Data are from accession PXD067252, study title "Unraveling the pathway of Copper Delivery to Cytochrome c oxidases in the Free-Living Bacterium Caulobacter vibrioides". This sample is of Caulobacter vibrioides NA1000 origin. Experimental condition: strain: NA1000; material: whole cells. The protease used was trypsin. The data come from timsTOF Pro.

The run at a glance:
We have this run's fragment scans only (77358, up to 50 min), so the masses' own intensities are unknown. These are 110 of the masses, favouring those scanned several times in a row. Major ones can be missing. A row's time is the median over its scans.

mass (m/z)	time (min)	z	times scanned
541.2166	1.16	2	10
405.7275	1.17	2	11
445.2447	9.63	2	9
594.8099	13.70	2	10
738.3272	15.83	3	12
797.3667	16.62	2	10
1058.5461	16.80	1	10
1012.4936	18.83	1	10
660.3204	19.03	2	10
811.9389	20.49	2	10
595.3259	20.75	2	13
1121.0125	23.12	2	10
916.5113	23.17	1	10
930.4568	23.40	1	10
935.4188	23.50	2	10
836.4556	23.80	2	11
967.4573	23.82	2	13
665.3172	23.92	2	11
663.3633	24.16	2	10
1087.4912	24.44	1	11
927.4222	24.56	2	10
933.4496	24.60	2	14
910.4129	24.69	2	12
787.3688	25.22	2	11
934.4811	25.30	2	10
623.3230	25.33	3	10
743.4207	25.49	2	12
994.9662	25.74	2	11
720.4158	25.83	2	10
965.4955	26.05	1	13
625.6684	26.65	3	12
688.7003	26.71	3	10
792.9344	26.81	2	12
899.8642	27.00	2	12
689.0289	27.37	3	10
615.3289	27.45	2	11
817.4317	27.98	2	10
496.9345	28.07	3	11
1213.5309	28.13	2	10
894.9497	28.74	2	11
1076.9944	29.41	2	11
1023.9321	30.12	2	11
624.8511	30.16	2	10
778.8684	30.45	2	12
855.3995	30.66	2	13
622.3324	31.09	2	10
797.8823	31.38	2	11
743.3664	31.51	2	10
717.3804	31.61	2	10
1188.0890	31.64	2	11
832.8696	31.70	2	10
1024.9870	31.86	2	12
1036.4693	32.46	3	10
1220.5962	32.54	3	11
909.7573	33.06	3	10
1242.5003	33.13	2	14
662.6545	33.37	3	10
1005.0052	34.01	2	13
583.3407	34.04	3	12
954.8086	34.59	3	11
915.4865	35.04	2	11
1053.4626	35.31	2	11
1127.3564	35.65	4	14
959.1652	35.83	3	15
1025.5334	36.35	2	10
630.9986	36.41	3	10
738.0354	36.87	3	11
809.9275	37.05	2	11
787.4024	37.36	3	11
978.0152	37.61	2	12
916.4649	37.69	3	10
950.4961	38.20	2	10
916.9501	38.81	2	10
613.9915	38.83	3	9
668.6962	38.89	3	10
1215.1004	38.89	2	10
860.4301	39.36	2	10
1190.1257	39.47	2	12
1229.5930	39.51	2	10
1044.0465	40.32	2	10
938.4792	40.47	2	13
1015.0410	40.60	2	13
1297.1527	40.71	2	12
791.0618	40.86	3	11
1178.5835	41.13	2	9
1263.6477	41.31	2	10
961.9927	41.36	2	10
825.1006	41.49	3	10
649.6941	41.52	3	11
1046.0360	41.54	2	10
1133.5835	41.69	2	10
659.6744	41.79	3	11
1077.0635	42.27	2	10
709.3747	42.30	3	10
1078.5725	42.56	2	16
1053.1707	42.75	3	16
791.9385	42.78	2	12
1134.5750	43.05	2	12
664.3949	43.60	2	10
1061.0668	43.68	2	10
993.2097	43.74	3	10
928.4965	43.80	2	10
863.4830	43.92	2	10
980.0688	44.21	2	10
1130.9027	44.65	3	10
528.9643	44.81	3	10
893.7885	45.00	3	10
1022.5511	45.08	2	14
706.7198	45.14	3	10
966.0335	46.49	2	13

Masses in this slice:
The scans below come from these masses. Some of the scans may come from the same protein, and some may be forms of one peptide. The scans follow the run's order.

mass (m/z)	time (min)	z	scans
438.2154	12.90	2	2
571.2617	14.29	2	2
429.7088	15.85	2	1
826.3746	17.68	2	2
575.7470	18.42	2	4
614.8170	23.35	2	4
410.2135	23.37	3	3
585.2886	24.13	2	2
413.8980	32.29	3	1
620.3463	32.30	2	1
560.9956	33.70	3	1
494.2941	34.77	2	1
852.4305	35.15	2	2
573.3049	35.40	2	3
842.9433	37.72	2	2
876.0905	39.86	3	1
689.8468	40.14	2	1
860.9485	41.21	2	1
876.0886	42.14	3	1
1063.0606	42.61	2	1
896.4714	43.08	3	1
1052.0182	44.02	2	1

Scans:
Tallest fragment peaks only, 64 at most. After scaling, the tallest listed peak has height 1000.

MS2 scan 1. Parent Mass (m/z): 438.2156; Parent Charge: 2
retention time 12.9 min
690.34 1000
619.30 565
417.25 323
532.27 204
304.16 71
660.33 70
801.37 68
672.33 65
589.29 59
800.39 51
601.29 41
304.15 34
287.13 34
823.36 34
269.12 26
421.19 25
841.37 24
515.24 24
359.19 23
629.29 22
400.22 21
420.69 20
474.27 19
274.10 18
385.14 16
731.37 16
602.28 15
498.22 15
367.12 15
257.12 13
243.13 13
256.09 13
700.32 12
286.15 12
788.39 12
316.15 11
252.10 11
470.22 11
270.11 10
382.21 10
Peak labels: 304.16 y2 +ER | 417.25 y3 +I | 532.27 y4 +D | 619.30 y5 +S | 690.34 y6 +A | 257.12 b3 +GQA | 286.15 y2-H2O | 287.13 y2-NH3 | 400.22 y3-NH3 | 601.29 y5-H2O | 602.28 y5-NH3 | 672.33 y6-H2O | 800.39 y7-H2O | 801.37 y7-NH3 | 256.09 ASD-H2O internal | 274.10 ASD internal | 316.15 SDI internal
Possible sequences:
- GQASDIER | 99%
Source protein: ATP-dependent Clp protease proteolytic subunit (clpP, B8GX16)
Apparently also in the isolation window: SGAADEAVR [z=2] - 474.27 y4 | 589.29 y5 | 660.33 y6 | 731.37 y7 | 788.39 y8

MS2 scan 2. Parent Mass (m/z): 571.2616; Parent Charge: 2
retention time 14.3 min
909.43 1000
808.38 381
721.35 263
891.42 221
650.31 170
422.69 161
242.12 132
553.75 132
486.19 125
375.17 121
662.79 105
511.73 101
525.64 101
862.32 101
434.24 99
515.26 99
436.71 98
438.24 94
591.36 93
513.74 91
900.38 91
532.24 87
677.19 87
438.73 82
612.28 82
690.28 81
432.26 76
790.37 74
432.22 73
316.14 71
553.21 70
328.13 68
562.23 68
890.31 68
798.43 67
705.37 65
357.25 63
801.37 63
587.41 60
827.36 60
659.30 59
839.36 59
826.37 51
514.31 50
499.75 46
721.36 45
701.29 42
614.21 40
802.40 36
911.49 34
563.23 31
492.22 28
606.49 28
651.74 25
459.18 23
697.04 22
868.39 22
Peak labels: 434.24 y4 | 650.31 y6 +TD | 721.35 y7 +A | 808.38 y8 +S | 909.43 y9 +T | 492.22 b5 | 532.24 y5-NH3 | 790.37 y8-H2O | 891.42 y9-H2O | 511.73 y10-H2O++ | 690.28 b7-H2O
Possible sequences:
- TMTSATDTTGR | 99%
Source protein: TonB-dependent receptor (CCNA_00573, A0A0H3C423)

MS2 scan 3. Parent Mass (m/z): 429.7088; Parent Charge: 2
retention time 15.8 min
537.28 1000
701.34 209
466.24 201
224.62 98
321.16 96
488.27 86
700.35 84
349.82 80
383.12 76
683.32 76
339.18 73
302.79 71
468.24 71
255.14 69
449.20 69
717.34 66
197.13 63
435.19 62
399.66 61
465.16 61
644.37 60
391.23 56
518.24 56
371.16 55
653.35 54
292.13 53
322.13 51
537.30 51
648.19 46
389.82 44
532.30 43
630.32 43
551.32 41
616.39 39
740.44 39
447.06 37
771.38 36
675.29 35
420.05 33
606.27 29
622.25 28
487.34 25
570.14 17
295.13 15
Peak labels: 466.24 y3 +QYR | 537.28 y4 +A | 700.35 y5 +Y | 771.38 y6 +A | 321.16 y2-NH3 | 683.32 y5-NH3 | 292.13 QY internal
Possible sequences:
- SAYAQYR | 95%
Source protein: Outer membrane lipoprotein (CCNA_03806, A0A0H3CCK7)

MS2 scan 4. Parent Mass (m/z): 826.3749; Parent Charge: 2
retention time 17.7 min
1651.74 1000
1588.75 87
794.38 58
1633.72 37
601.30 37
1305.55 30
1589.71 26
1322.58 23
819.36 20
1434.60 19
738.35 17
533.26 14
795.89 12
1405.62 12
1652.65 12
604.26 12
Peak labels: 533.26 y5 | 1322.58 y11 | 601.30 b5 | 738.35 b6 +H | 1305.55 b11 | 1434.60 b12 +E | 794.38 prec-CH4SO++ | 1651.74 prec
Possible sequences:
- TLDRDHFM(+15.99)SADEAK | 90%
Source protein: ATP-dependent Clp protease proteolytic subunit (clpP, B8GX16)

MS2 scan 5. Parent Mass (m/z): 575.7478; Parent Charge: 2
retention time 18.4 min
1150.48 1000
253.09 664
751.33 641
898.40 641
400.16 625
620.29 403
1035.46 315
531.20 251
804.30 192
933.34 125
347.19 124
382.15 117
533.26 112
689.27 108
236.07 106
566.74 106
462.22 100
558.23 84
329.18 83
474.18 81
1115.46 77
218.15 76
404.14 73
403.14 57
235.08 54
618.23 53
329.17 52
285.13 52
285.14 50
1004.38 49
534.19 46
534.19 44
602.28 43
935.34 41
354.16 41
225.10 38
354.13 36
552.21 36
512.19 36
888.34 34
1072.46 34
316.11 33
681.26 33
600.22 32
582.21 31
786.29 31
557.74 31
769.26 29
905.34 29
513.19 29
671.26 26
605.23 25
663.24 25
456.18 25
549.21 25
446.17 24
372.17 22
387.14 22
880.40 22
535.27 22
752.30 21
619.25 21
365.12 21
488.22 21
Relative to scan 4, the neutral mass is about 501.25 Da lighter. Shared peaks include scan 4's y5. Moved by the same mass: that scan's b11 to 804.30 (b7 here), b12 to 933.34 (b8 here).
Peak labels: 218.15 y2 +AK | 347.19 y3 +E | 462.22 y4 +D | 533.26 y5 +A | 620.29 y6 +S | 751.33 y7 +M | 898.40 y8 +F | 1035.46 y9 +H | 253.09 b2 +DH | 400.16 b3 +F | 531.20 b4 +M | 618.23 b5 +S | 689.27 b6 +A | 804.30 b7 +D | 933.34 b8 +E | 1004.38 b9 +A | 329.18 y3-H2O | 602.28 y6-H2O | 235.08 b2-H2O | 382.15 b3-H2O | 513.19 b4-H2O | 600.22 b5-H2O | 671.26 b6-H2O | 786.29 b7-H2O | 225.10 a2 | 372.17 a3 | 905.34 a8 | 566.74 prec-H2O++ | 1150.48 prec | 285.14 HF internal | 403.14 SADE internal
Possible sequences:
- DHFMSADEAK | 99%
Source protein: ATP-dependent Clp protease proteolytic subunit (clpP, B8GX16)

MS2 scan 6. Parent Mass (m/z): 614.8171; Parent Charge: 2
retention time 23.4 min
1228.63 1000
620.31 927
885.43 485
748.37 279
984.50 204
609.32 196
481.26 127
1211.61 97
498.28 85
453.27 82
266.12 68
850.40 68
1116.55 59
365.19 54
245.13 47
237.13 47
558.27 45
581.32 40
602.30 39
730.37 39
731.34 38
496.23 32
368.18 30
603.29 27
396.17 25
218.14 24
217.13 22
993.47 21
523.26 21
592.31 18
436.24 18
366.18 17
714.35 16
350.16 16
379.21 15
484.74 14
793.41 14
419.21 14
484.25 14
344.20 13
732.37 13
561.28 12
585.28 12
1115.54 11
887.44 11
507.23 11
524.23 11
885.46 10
Peak labels: 379.21 y3 +GFR | 523.26 y5 +SG | 620.31 y6 +P | 748.37 y7 +Q | 885.43 y8 +H | 984.50 y9 +V | 1115.54 y10 +M | 558.27 y10++ | 245.13 b2 +IM | 344.20 b3 +V | 481.26 b4 +H | 609.32 b5 +Q | 793.41 b7 +PS | 419.21 y4-NH3 | 602.30 y6-H2O | 603.29 y6-NH3 | 730.37 y7-H2O | 731.34 y7-NH3 | 366.18 y7-NH3++ | 217.13 a2 | 453.27 a4 | 581.32 a5 | 1228.63 prec | 237.13 VH internal | 266.12 HQ internal | 365.19 VHQ internal | 368.18 MVH internal | 496.23 MVHQ internal
Possible sequences:
- IMVHQPSGGFR | 99%
Source protein: ATP-dependent Clp protease proteolytic subunit (clpP, B8GX16)

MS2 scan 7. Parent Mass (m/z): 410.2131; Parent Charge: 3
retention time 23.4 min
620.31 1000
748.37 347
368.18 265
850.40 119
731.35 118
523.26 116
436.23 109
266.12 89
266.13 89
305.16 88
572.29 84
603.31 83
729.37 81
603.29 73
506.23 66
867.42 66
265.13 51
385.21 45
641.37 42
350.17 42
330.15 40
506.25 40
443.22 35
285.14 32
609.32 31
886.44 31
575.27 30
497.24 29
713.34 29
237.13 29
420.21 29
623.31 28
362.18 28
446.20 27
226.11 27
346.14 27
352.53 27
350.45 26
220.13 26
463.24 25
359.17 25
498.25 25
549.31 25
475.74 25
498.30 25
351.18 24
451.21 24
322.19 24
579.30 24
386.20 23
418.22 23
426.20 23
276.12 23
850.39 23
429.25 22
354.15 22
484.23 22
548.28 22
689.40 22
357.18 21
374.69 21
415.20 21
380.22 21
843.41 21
Same neutral mass as scan 6, at another charge and at about the same time. Shared peaks include that scan's b5, y5, y6 and y7.
Peak labels: 322.19 y2 +FR | 436.23 y4 +GG | 523.26 y5 +S | 620.31 y6 +P | 748.37 y7 +Q | 374.69 y7++ | 443.22 y8++ +H | 609.32 b5 | 305.16 b5++ | 362.18 y3-NH3 | 418.22 y4-H2O | 506.23 y5-NH3 | 603.29 y6-NH3 | 731.35 y7-NH3 | 867.42 y8-H2O | 237.13 VH internal | 266.13 HQ internal | 368.18 MVH internal | 446.20 PSGGF internal
Possible sequences:
- IMVHQPSGGFR | 99%
Source protein: ATP-dependent Clp protease proteolytic subunit (clpP, B8GX16)

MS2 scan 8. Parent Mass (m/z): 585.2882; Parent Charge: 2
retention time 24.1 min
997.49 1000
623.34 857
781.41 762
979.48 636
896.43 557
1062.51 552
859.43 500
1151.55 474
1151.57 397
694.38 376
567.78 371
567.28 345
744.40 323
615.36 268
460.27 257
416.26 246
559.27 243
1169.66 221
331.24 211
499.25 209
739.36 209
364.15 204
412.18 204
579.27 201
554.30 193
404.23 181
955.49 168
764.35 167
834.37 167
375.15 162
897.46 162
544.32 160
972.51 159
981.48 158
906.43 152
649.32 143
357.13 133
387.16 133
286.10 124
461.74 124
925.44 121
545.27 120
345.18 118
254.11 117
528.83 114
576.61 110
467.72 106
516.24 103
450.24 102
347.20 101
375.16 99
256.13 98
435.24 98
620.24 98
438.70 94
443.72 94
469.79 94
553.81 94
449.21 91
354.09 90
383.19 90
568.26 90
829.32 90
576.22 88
Peak labels: 331.24 y3 +ALK | 460.27 y4 +E | 623.34 y5 +Y | 694.38 y6 +A | 781.41 y7 +S | 896.43 y8 +D | 997.49 y9 +T | 499.25 y9++ | 979.48 y9-H2O | 256.13 b3-H2O | 364.15 AYE internal | 375.15 TDSA internal
Possible sequences:
- ATTDSAYEALK | 99%
Source protein: Outer membrane lipoprotein (CCNA_03806, A0A0H3CCK7)

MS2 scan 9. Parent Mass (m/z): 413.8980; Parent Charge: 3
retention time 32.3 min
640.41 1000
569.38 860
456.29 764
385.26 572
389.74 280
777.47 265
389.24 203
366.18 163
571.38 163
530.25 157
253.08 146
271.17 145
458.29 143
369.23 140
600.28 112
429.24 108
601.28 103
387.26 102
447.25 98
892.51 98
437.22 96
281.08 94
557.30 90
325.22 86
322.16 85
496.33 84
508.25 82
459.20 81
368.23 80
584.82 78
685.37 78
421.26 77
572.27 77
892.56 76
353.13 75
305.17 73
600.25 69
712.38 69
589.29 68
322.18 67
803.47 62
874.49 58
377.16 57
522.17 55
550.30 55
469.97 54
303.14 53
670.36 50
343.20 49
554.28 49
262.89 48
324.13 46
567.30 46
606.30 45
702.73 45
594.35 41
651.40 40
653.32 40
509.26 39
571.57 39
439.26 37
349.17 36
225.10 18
Peak labels: 385.26 y3 +PLR | 456.29 y4 +A | 569.38 y5 +I | 640.41 y6 +A | 777.47 y7 +H | 389.24 y7++ | 892.51 y8 +D | 584.82 y10++ +YL | 600.28 b5 | 271.17 y2-NH3 | 368.23 y3-NH3 | 439.26 y4-NH3 | 874.49 y8-H2O | 653.32 b6-H2O | 324.13 DHA internal | 366.18 LDH internal | 437.22 LDHA internal
Possible sequences:
- AYLDHAIAPLR | 99%
Source protein: NTF2 superfamily protein (CCNA_01267, A0A0H3C7J4)

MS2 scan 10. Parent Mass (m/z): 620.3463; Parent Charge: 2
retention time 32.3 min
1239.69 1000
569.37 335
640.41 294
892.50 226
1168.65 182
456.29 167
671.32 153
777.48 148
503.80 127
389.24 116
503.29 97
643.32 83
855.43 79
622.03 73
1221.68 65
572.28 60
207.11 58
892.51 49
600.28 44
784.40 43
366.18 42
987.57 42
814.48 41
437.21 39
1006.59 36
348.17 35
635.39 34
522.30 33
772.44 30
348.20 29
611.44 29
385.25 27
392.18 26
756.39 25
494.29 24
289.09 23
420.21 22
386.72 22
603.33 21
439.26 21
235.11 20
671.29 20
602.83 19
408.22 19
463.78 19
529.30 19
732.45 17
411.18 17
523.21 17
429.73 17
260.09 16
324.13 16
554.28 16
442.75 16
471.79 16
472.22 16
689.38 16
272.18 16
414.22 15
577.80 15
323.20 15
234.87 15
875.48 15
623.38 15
The same neutral mass as scan 9, at another charge and at about the same time. Recurring here: that scan's b5, y3, y4, y5, y6, y7, y7++ and y8.
Peak labels: 385.25 y3 +PLR | 456.29 y4 +A | 569.37 y5 +I | 640.41 y6 +A | 777.48 y7 +H | 389.24 y7++ | 892.50 y8 +D | 503.29 y9++ +L | 1168.65 y10 +Y | 235.11 b2 +AY | 348.20 b3 +L | 600.28 b5 +DH | 671.32 b6 +A | 784.40 b7 +I | 855.43 b8 +A | 439.26 y4-NH3 | 623.38 y6-NH3 | 875.48 y8-NH3 | 987.57 y9-H2O | 494.29 y9-H2O++ | 207.11 a2 | 572.28 a5 | 643.32 a6 | 1239.69 prec | 366.18 LDH internal | 392.18 YLD internal | 437.21 LDHA internal
Possible sequences:
- AYLDHAIAPLR | 99%
Source protein: NTF2 superfamily protein (CCNA_01267, A0A0H3C7J4)

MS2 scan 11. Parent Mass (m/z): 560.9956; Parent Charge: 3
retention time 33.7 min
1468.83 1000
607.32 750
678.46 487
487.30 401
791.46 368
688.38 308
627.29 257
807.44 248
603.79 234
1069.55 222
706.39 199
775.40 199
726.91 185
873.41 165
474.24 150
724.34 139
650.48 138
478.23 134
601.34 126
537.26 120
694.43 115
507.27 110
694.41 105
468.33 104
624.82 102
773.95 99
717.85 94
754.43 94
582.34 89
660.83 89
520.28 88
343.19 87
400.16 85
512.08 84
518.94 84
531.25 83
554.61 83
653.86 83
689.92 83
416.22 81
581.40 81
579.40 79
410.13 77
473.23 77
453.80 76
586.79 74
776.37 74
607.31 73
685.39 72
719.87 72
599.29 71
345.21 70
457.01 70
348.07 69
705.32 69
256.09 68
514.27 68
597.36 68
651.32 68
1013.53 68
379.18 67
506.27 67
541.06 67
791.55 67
Peak labels: 487.30 y4 | 601.34 y5 +N | 688.38 y6 +S | 775.40 y7 +S | 607.32 y11++ | 685.39 y12++ +R | 1468.83 y13 +V | 791.46 y14++ +L | 468.33 b4 | 678.46 b6 +PI | 791.55 b7 +I | 453.80 b8++ +D | 873.41 y8-NH3 | 650.48 a6
Possible sequences:
- VLVRPIIDSSNQLAR | 99%
Source protein: TonB-dependent receptor (CCNA_00573, A0A0H3C423)

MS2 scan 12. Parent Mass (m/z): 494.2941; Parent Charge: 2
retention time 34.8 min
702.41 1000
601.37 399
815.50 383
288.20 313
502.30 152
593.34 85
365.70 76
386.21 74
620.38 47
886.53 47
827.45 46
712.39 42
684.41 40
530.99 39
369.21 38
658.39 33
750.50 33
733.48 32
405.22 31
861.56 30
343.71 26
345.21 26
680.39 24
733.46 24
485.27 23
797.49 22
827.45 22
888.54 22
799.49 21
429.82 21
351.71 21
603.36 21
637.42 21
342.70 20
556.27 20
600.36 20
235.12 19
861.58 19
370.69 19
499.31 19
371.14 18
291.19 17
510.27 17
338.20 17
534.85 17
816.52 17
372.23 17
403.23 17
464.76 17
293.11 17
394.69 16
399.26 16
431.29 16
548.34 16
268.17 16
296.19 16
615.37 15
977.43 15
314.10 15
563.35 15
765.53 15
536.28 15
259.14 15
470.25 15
Peak labels: 288.20 y2 +LR | 403.23 y3 +D | 502.30 y4 +V | 601.37 y5 +V | 702.41 y6 +T | 351.71 y6++ | 815.50 y7 +I | 886.53 y8 +A | 386.21 y3-NH3 | 485.27 y4-NH3 | 684.41 y6-H2O | 342.70 y6-H2O++ | 797.49 y7-H2O | 268.17 b3-H2O | 369.21 b4-H2O
Possible sequences:
- TAITVVDLR | 99%
Source protein: Outer membrane lipoprotein (CCNA_03806, A0A0H3CCK7)

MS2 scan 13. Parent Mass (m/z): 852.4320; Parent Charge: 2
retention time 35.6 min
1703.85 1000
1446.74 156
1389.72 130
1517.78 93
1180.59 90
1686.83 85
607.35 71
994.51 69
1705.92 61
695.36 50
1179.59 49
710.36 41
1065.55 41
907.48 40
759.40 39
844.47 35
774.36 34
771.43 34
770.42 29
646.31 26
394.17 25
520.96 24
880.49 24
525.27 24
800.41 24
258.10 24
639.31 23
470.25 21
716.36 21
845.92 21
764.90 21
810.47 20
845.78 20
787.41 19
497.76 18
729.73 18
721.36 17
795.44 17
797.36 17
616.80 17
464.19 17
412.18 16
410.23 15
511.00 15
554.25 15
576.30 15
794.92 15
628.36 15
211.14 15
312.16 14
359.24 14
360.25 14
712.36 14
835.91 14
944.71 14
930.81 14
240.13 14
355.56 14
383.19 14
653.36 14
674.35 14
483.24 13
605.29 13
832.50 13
Peak labels: 359.24 y3 +AIR | 607.35 y5 +TF | 770.42 y6 +Y | 907.48 y7 +H | 994.51 y8 +S | 497.76 y8++ | 1065.55 y9 +A | 1179.59 y10 +N | 1389.72 y12 +PI | 695.36 y12++ | 1446.74 y13 +G | 1517.78 y14 +A | 759.40 y14++ | 794.92 y15++ +A | 258.10 b3 +DAA | 412.18 b5 +GP | 525.27 b6 +I | 639.31 b7 +N | 710.36 b8 +A | 394.17 b5-H2O | 1703.85 prec
Possible sequences:
- DAAGPINASHYTFAIR | 99%
Source protein: Conserved hypothetical membrane protein (CCNA_00416, A0A0H3C5A2)

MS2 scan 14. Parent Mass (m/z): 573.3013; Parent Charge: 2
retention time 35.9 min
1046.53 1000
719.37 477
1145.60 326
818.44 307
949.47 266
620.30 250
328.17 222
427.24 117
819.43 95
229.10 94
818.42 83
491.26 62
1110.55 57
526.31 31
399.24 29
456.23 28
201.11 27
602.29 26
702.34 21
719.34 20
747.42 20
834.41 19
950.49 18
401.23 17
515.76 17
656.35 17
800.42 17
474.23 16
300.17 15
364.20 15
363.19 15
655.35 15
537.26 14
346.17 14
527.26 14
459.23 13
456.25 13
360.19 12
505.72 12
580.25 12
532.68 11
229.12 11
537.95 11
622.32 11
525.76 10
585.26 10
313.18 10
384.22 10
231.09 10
Peak labels: 491.26 y4 | 620.30 y5 +E | 719.37 y6 +V | 360.19 y6++ | 818.44 y7 +V | 949.47 y8 +M | 1046.53 y9 +P | 328.17 b3 +VPM | 427.24 b4 +V | 526.31 b5 +V | 655.35 b6 +E | 346.17 y3-NH3 | 474.23 y4-NH3 | 602.29 y5-H2O | 702.34 y6-NH3 | 800.42 y7-H2O | 399.24 a4 | 1145.60 prec | 201.11 PM-CO internal | 229.10 PM internal | 459.23 MVVE internal
Possible sequences:
- VPMVVEQTSR | 99%
Source protein: ATP-dependent Clp protease proteolytic subunit (clpP, B8GX16)

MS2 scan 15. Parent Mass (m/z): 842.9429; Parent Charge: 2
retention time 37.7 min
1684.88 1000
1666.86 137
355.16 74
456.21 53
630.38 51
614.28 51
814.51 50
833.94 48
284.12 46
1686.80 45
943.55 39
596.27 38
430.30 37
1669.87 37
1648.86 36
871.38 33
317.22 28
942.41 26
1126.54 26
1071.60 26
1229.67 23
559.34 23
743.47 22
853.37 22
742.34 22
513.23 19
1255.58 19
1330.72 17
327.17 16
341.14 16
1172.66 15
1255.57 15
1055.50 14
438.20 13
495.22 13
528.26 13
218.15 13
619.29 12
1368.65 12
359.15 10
Peak labels: -
Possible sequences: unidentified

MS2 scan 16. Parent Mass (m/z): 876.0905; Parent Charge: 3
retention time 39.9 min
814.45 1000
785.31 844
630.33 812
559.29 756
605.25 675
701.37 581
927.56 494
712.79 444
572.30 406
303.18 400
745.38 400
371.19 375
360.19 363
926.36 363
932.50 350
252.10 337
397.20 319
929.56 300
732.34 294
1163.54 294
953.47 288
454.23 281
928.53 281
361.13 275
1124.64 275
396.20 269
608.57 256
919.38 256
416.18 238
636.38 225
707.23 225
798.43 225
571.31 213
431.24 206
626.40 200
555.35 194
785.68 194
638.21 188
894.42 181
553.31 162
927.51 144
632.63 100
Peak labels: 303.18 y2 +QR | 431.24 y4 +AG | 559.29 y6 +GA | 630.33 y7 +A | 701.37 y8 +A | 814.45 y9 +L | 745.38 y16++ | 371.19 b4 | 571.31 b6 +TV | 1163.54 y24-NH3++ | 454.23 b5-H2O
Possible sequences:
- SPVSTVC(+57.02)M(+15.99)GMAASM(+15.99)GSLLLAAGAAGQR | 40%
- SPVSTVC(+57.02)MGM(+15.99)AASM(+15.99)GSLLLAAGAAGQR | 30%
- SPVSTVC(+57.02)M(+15.99)GM(+15.99)AASMGSLLLAAGAAGQR | 20%
Source protein: ATP-dependent Clp protease proteolytic subunit (clpP, B8GX16)

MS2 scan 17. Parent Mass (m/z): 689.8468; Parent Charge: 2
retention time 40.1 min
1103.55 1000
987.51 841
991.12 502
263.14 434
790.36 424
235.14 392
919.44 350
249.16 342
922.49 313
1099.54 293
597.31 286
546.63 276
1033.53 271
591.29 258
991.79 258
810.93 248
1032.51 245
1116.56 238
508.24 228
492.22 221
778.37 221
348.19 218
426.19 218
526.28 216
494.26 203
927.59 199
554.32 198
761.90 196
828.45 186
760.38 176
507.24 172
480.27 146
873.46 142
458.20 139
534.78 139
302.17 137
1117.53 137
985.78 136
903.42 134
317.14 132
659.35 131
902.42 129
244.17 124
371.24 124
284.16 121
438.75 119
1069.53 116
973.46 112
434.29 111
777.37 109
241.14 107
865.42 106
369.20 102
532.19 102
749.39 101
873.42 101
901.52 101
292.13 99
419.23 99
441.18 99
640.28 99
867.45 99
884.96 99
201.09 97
Peak labels: 492.22 y4 | 591.29 y5 +V | 777.37 y6 +W | 987.51 y8 +PL | 494.26 y8++ | 1116.56 y9 +E | 263.14 b2 +YV | 873.42 y7-NH3 | 1099.54 y9-NH3 | 235.14 a2
Possible sequences:
- YVEPLWVEGMR | 99%
Source protein: Uncharacterized protein (CCNA_00484, A0A0H3C3U6)

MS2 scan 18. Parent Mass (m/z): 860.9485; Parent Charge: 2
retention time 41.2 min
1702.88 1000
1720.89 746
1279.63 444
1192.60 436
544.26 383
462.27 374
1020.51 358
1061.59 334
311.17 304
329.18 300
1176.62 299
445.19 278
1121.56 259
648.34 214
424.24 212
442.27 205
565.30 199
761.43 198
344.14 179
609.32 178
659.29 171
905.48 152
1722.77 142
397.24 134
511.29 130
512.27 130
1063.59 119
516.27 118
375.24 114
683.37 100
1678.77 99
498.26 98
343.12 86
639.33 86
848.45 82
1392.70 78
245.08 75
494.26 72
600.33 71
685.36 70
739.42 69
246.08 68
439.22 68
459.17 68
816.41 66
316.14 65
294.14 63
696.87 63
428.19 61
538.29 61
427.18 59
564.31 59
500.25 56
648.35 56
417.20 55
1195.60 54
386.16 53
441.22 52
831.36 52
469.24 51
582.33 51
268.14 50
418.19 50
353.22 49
Peak labels: 375.24 y3 +SLR | 462.27 y4 +S | 648.34 y5 +W | 761.43 y6 +L | 848.45 y7 +S | 905.48 y8 +G | 1020.51 y9 +D | 1121.56 y10 +T | 1192.60 y11 +A | 1279.63 y12 +S | 1392.70 y13 +L | 696.87 y13++ | 329.18 b3 +QTV | 442.27 b4 +L | 600.33 b6 +SA | 816.41 b8 +TD | 311.17 b3-H2O | 511.29 b5-H2O | 512.27 b5-NH3 | 582.33 b6-H2O | 683.37 b7-H2O | 1720.89 prec
Possible sequences:
- QTVLSATDGSLWSSLR | 99%
Source protein: NTF2 superfamily protein (CCNA_01267, A0A0H3C7J4)
Apparently also in the isolation window: SLDEVDPELLAVYEK [z=2] - 439.22 y3 | 445.19 b4 | 544.26 b5 | 659.29 b6 | 1061.59 y9

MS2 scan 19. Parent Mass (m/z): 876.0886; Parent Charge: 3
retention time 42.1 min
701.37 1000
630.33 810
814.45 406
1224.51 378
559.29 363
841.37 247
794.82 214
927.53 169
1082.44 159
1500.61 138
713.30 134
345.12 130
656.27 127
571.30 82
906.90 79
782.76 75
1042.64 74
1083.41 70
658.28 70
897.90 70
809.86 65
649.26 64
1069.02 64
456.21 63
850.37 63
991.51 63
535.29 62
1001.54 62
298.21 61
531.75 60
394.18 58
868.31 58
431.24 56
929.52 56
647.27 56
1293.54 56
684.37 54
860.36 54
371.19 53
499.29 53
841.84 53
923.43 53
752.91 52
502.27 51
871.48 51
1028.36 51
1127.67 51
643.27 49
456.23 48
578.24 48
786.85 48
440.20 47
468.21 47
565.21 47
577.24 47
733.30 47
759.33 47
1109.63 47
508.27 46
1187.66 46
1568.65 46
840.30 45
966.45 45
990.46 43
Peak labels: 431.24 y4 | 502.27 y5 +A | 559.29 y6 +G | 630.33 y7 +A | 701.37 y8 +A | 814.45 y9 +L | 927.53 y10 +L | 1127.67 y12 +SL | 371.19 b4 | 571.30 b6 +TV | 1082.44 b10 | 1224.51 b12 +AA | 1109.63 y12-H2O | 1069.02 y22-H2O++ | 860.36 b8-H2O | 1293.54 b13-H2O | 1568.65 b16-H2O | 298.21 LLA internal
Possible sequences:
- SPVSTVC(+57.02)M(+15.99)GM(+15.99)AASMGSLLLAAGAAGQR | 90%
Source protein: ATP-dependent Clp protease proteolytic subunit (clpP, B8GX16)

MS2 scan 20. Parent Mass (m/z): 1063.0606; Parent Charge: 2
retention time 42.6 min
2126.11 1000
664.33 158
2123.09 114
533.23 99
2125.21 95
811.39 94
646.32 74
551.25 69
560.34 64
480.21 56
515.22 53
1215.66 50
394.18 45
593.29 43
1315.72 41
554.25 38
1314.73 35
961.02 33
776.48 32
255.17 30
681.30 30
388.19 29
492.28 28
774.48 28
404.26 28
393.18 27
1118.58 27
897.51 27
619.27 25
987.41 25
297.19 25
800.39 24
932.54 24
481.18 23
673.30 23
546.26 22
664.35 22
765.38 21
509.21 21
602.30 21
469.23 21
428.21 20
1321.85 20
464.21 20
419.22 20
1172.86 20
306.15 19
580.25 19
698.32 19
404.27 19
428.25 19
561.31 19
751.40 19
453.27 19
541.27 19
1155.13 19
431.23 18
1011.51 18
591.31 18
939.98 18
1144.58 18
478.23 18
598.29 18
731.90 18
Peak labels: 404.26 y4 | 560.34 y6 +GV | 774.48 y8 +TI | 932.54 y10 +SA | 1118.58 y12 +GE | 1314.73 y14 +PV | 393.18 b4 | 480.21 b5 +S | 551.25 b6 +A | 664.33 b7 +L | 811.39 b8 +F | 533.23 b6-H2O | 646.32 b7-H2O | 1315.72 y14 M+1
Possible sequences:
- SAYASALFPVGESATIGVAVSK | 90%
Source protein: Uncharacterized protein (CCNA_00484, A0A0H3C3U6)

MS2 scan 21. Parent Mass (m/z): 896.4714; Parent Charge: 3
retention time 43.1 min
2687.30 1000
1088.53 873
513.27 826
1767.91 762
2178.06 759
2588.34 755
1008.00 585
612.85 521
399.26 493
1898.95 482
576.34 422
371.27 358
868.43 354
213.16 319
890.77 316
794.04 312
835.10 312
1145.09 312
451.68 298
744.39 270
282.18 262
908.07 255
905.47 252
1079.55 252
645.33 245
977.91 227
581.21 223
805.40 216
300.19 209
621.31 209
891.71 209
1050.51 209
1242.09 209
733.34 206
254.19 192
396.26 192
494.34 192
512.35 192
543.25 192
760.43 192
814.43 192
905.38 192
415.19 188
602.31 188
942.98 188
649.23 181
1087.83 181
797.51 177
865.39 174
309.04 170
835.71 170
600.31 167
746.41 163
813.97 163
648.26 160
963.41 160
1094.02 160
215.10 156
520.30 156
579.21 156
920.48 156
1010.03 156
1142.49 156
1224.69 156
Peak labels: 797.51 y7 | 520.30 y9++ +NQ | 1767.91 y16 | 1898.95 y17 +M | 1088.53 y19++ +YN | 1145.09 y20++ +I | 2588.34 y23 +SLV | 300.19 b3 +VSL | 399.26 b4 +V | 512.35 b5 +I | 920.48 b8 +YNM | 1079.55 y19-H2O++ | 282.18 b3-H2O | 494.34 b5-H2O
Possible sequences:
- VSLVIYNMGEPNTVMNQVLQGKPR | 90%
Source protein: Outer membrane lipoprotein (CCNA_03806, A0A0H3CCK7)

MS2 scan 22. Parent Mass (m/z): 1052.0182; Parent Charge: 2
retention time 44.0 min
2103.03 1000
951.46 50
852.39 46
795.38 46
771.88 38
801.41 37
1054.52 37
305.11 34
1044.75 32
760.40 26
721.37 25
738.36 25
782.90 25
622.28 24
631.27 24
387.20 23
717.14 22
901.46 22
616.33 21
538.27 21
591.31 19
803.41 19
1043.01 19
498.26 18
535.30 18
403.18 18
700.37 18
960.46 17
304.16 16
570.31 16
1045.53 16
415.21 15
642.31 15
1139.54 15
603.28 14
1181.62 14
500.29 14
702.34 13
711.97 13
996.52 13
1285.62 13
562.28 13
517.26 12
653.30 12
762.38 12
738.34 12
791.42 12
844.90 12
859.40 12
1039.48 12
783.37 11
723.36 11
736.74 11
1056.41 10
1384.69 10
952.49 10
Peak labels: 304.16 y2 +ER | 738.34 y6 | 795.38 y7 +G | 852.39 y8 +G | 951.46 y9 +V | 844.90 y15++ | 901.46 y16++ +L | 415.21 b4 | 562.28 b5 +F | 762.38 y14-H2O++ | 702.34 b7-H2O | 801.41 b8-H2O | 1043.01 prec-H2O++ | 2103.03 prec
Possible sequences:
- VSDLFGTVFWVGGPHEAER | 90%
Source protein: ADP-heptose:LPS heptosyltransferase (CCNA_03416, A0A0H3CD77)

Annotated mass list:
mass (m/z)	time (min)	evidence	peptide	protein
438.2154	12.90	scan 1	GQASDIER	clpP
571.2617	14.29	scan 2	TMTSATDTTGR	TonB-dependent receptor (A0A0H3C423)
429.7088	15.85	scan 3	SAYAQYR	Outer membrane lipoprotein (A0A0H3CCK7)
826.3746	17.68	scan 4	TLDRDHFM(+15.99)SADEAK	clpP
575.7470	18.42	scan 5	DHFMSADEAK	clpP
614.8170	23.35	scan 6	IMVHQPSGGFR	clpP
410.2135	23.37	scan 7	IMVHQPSGGFR	clpP
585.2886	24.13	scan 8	ATTDSAYEALK	Outer membrane lipoprotein (A0A0H3CCK7)
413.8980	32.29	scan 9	AYLDHAIAPLR	NTF2 superfamily protein (A0A0H3C7J4)
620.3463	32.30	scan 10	AYLDHAIAPLR	NTF2 superfamily protein (A0A0H3C7J4)
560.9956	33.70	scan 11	VLVRPIIDSSNQLAR	TonB-dependent receptor (A0A0H3C423)
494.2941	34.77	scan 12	TAITVVDLR	Outer membrane lipoprotein (A0A0H3CCK7)
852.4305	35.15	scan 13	DAAGPINASHYTFAIR	Conserved hypothetical membrane protein (A0A0H3C5A2)
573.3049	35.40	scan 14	VPMVVEQTSR	clpP
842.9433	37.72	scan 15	unknown	-
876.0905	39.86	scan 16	SPVSTVC(+57.02)M(+15.99)GMAASM(+15.99)GSLLLAAGAAGQR (site uncertain)	clpP
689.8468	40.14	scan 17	YVEPLWVEGMR	Uncharacterized protein (A0A0H3C3U6)
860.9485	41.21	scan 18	QTVLSATDGSLWSSLR	NTF2 superfamily protein (A0A0H3C7J4)
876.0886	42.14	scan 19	SPVSTVC(+57.02)M(+15.99)GM(+15.99)AASMGSLLLAAGAAGQR	clpP
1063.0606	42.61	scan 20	SAYASALFPVGESATIGVAVSK	Uncharacterized protein (A0A0H3C3U6)
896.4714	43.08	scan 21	VSLVIYNMGEPNTVMNQVLQGKPR	Outer membrane lipoprotein (A0A0H3CCK7)
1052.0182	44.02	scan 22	VSDLFGTVFWVGGPHEAER	ADP-heptose:LPS heptosyltransferase (A0A0H3CD77)

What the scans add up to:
- Scans 1, 4, 5, 6, 7, 14, 16 and 19: 6 peptides of ATP-dependent Clp protease proteolytic subunit (clpP, B8GX16). These scans cover residues 12-21, 94-120, 128-146 and 176-189 of its 209 residues.
- Scans 2 and 11: 2 peptides of TonB-dependent receptor (CCNA_00573, A0A0H3C423). These scans cover residues 658-683 of its 923 residues.
- Scans 3, 8, 12 and 21: 4 peptides of Outer membrane lipoprotein (CCNA_03806, A0A0H3CCK7). These scans cover residues 102-125, 217-236 and 247-253 of its 286 residues.
- Scans 9, 10 and 18: 2 peptides of NTF2 superfamily protein (CCNA_01267, A0A0H3C7J4). These scans cover residues 52-62 and 84-99 of its 245 residues.
- Scans 17 and 20: 2 peptides of Uncharacterized protein (CCNA_00484, A0A0H3C3U6). These scans cover residues 113-134 and 210-220 of its 233 residues.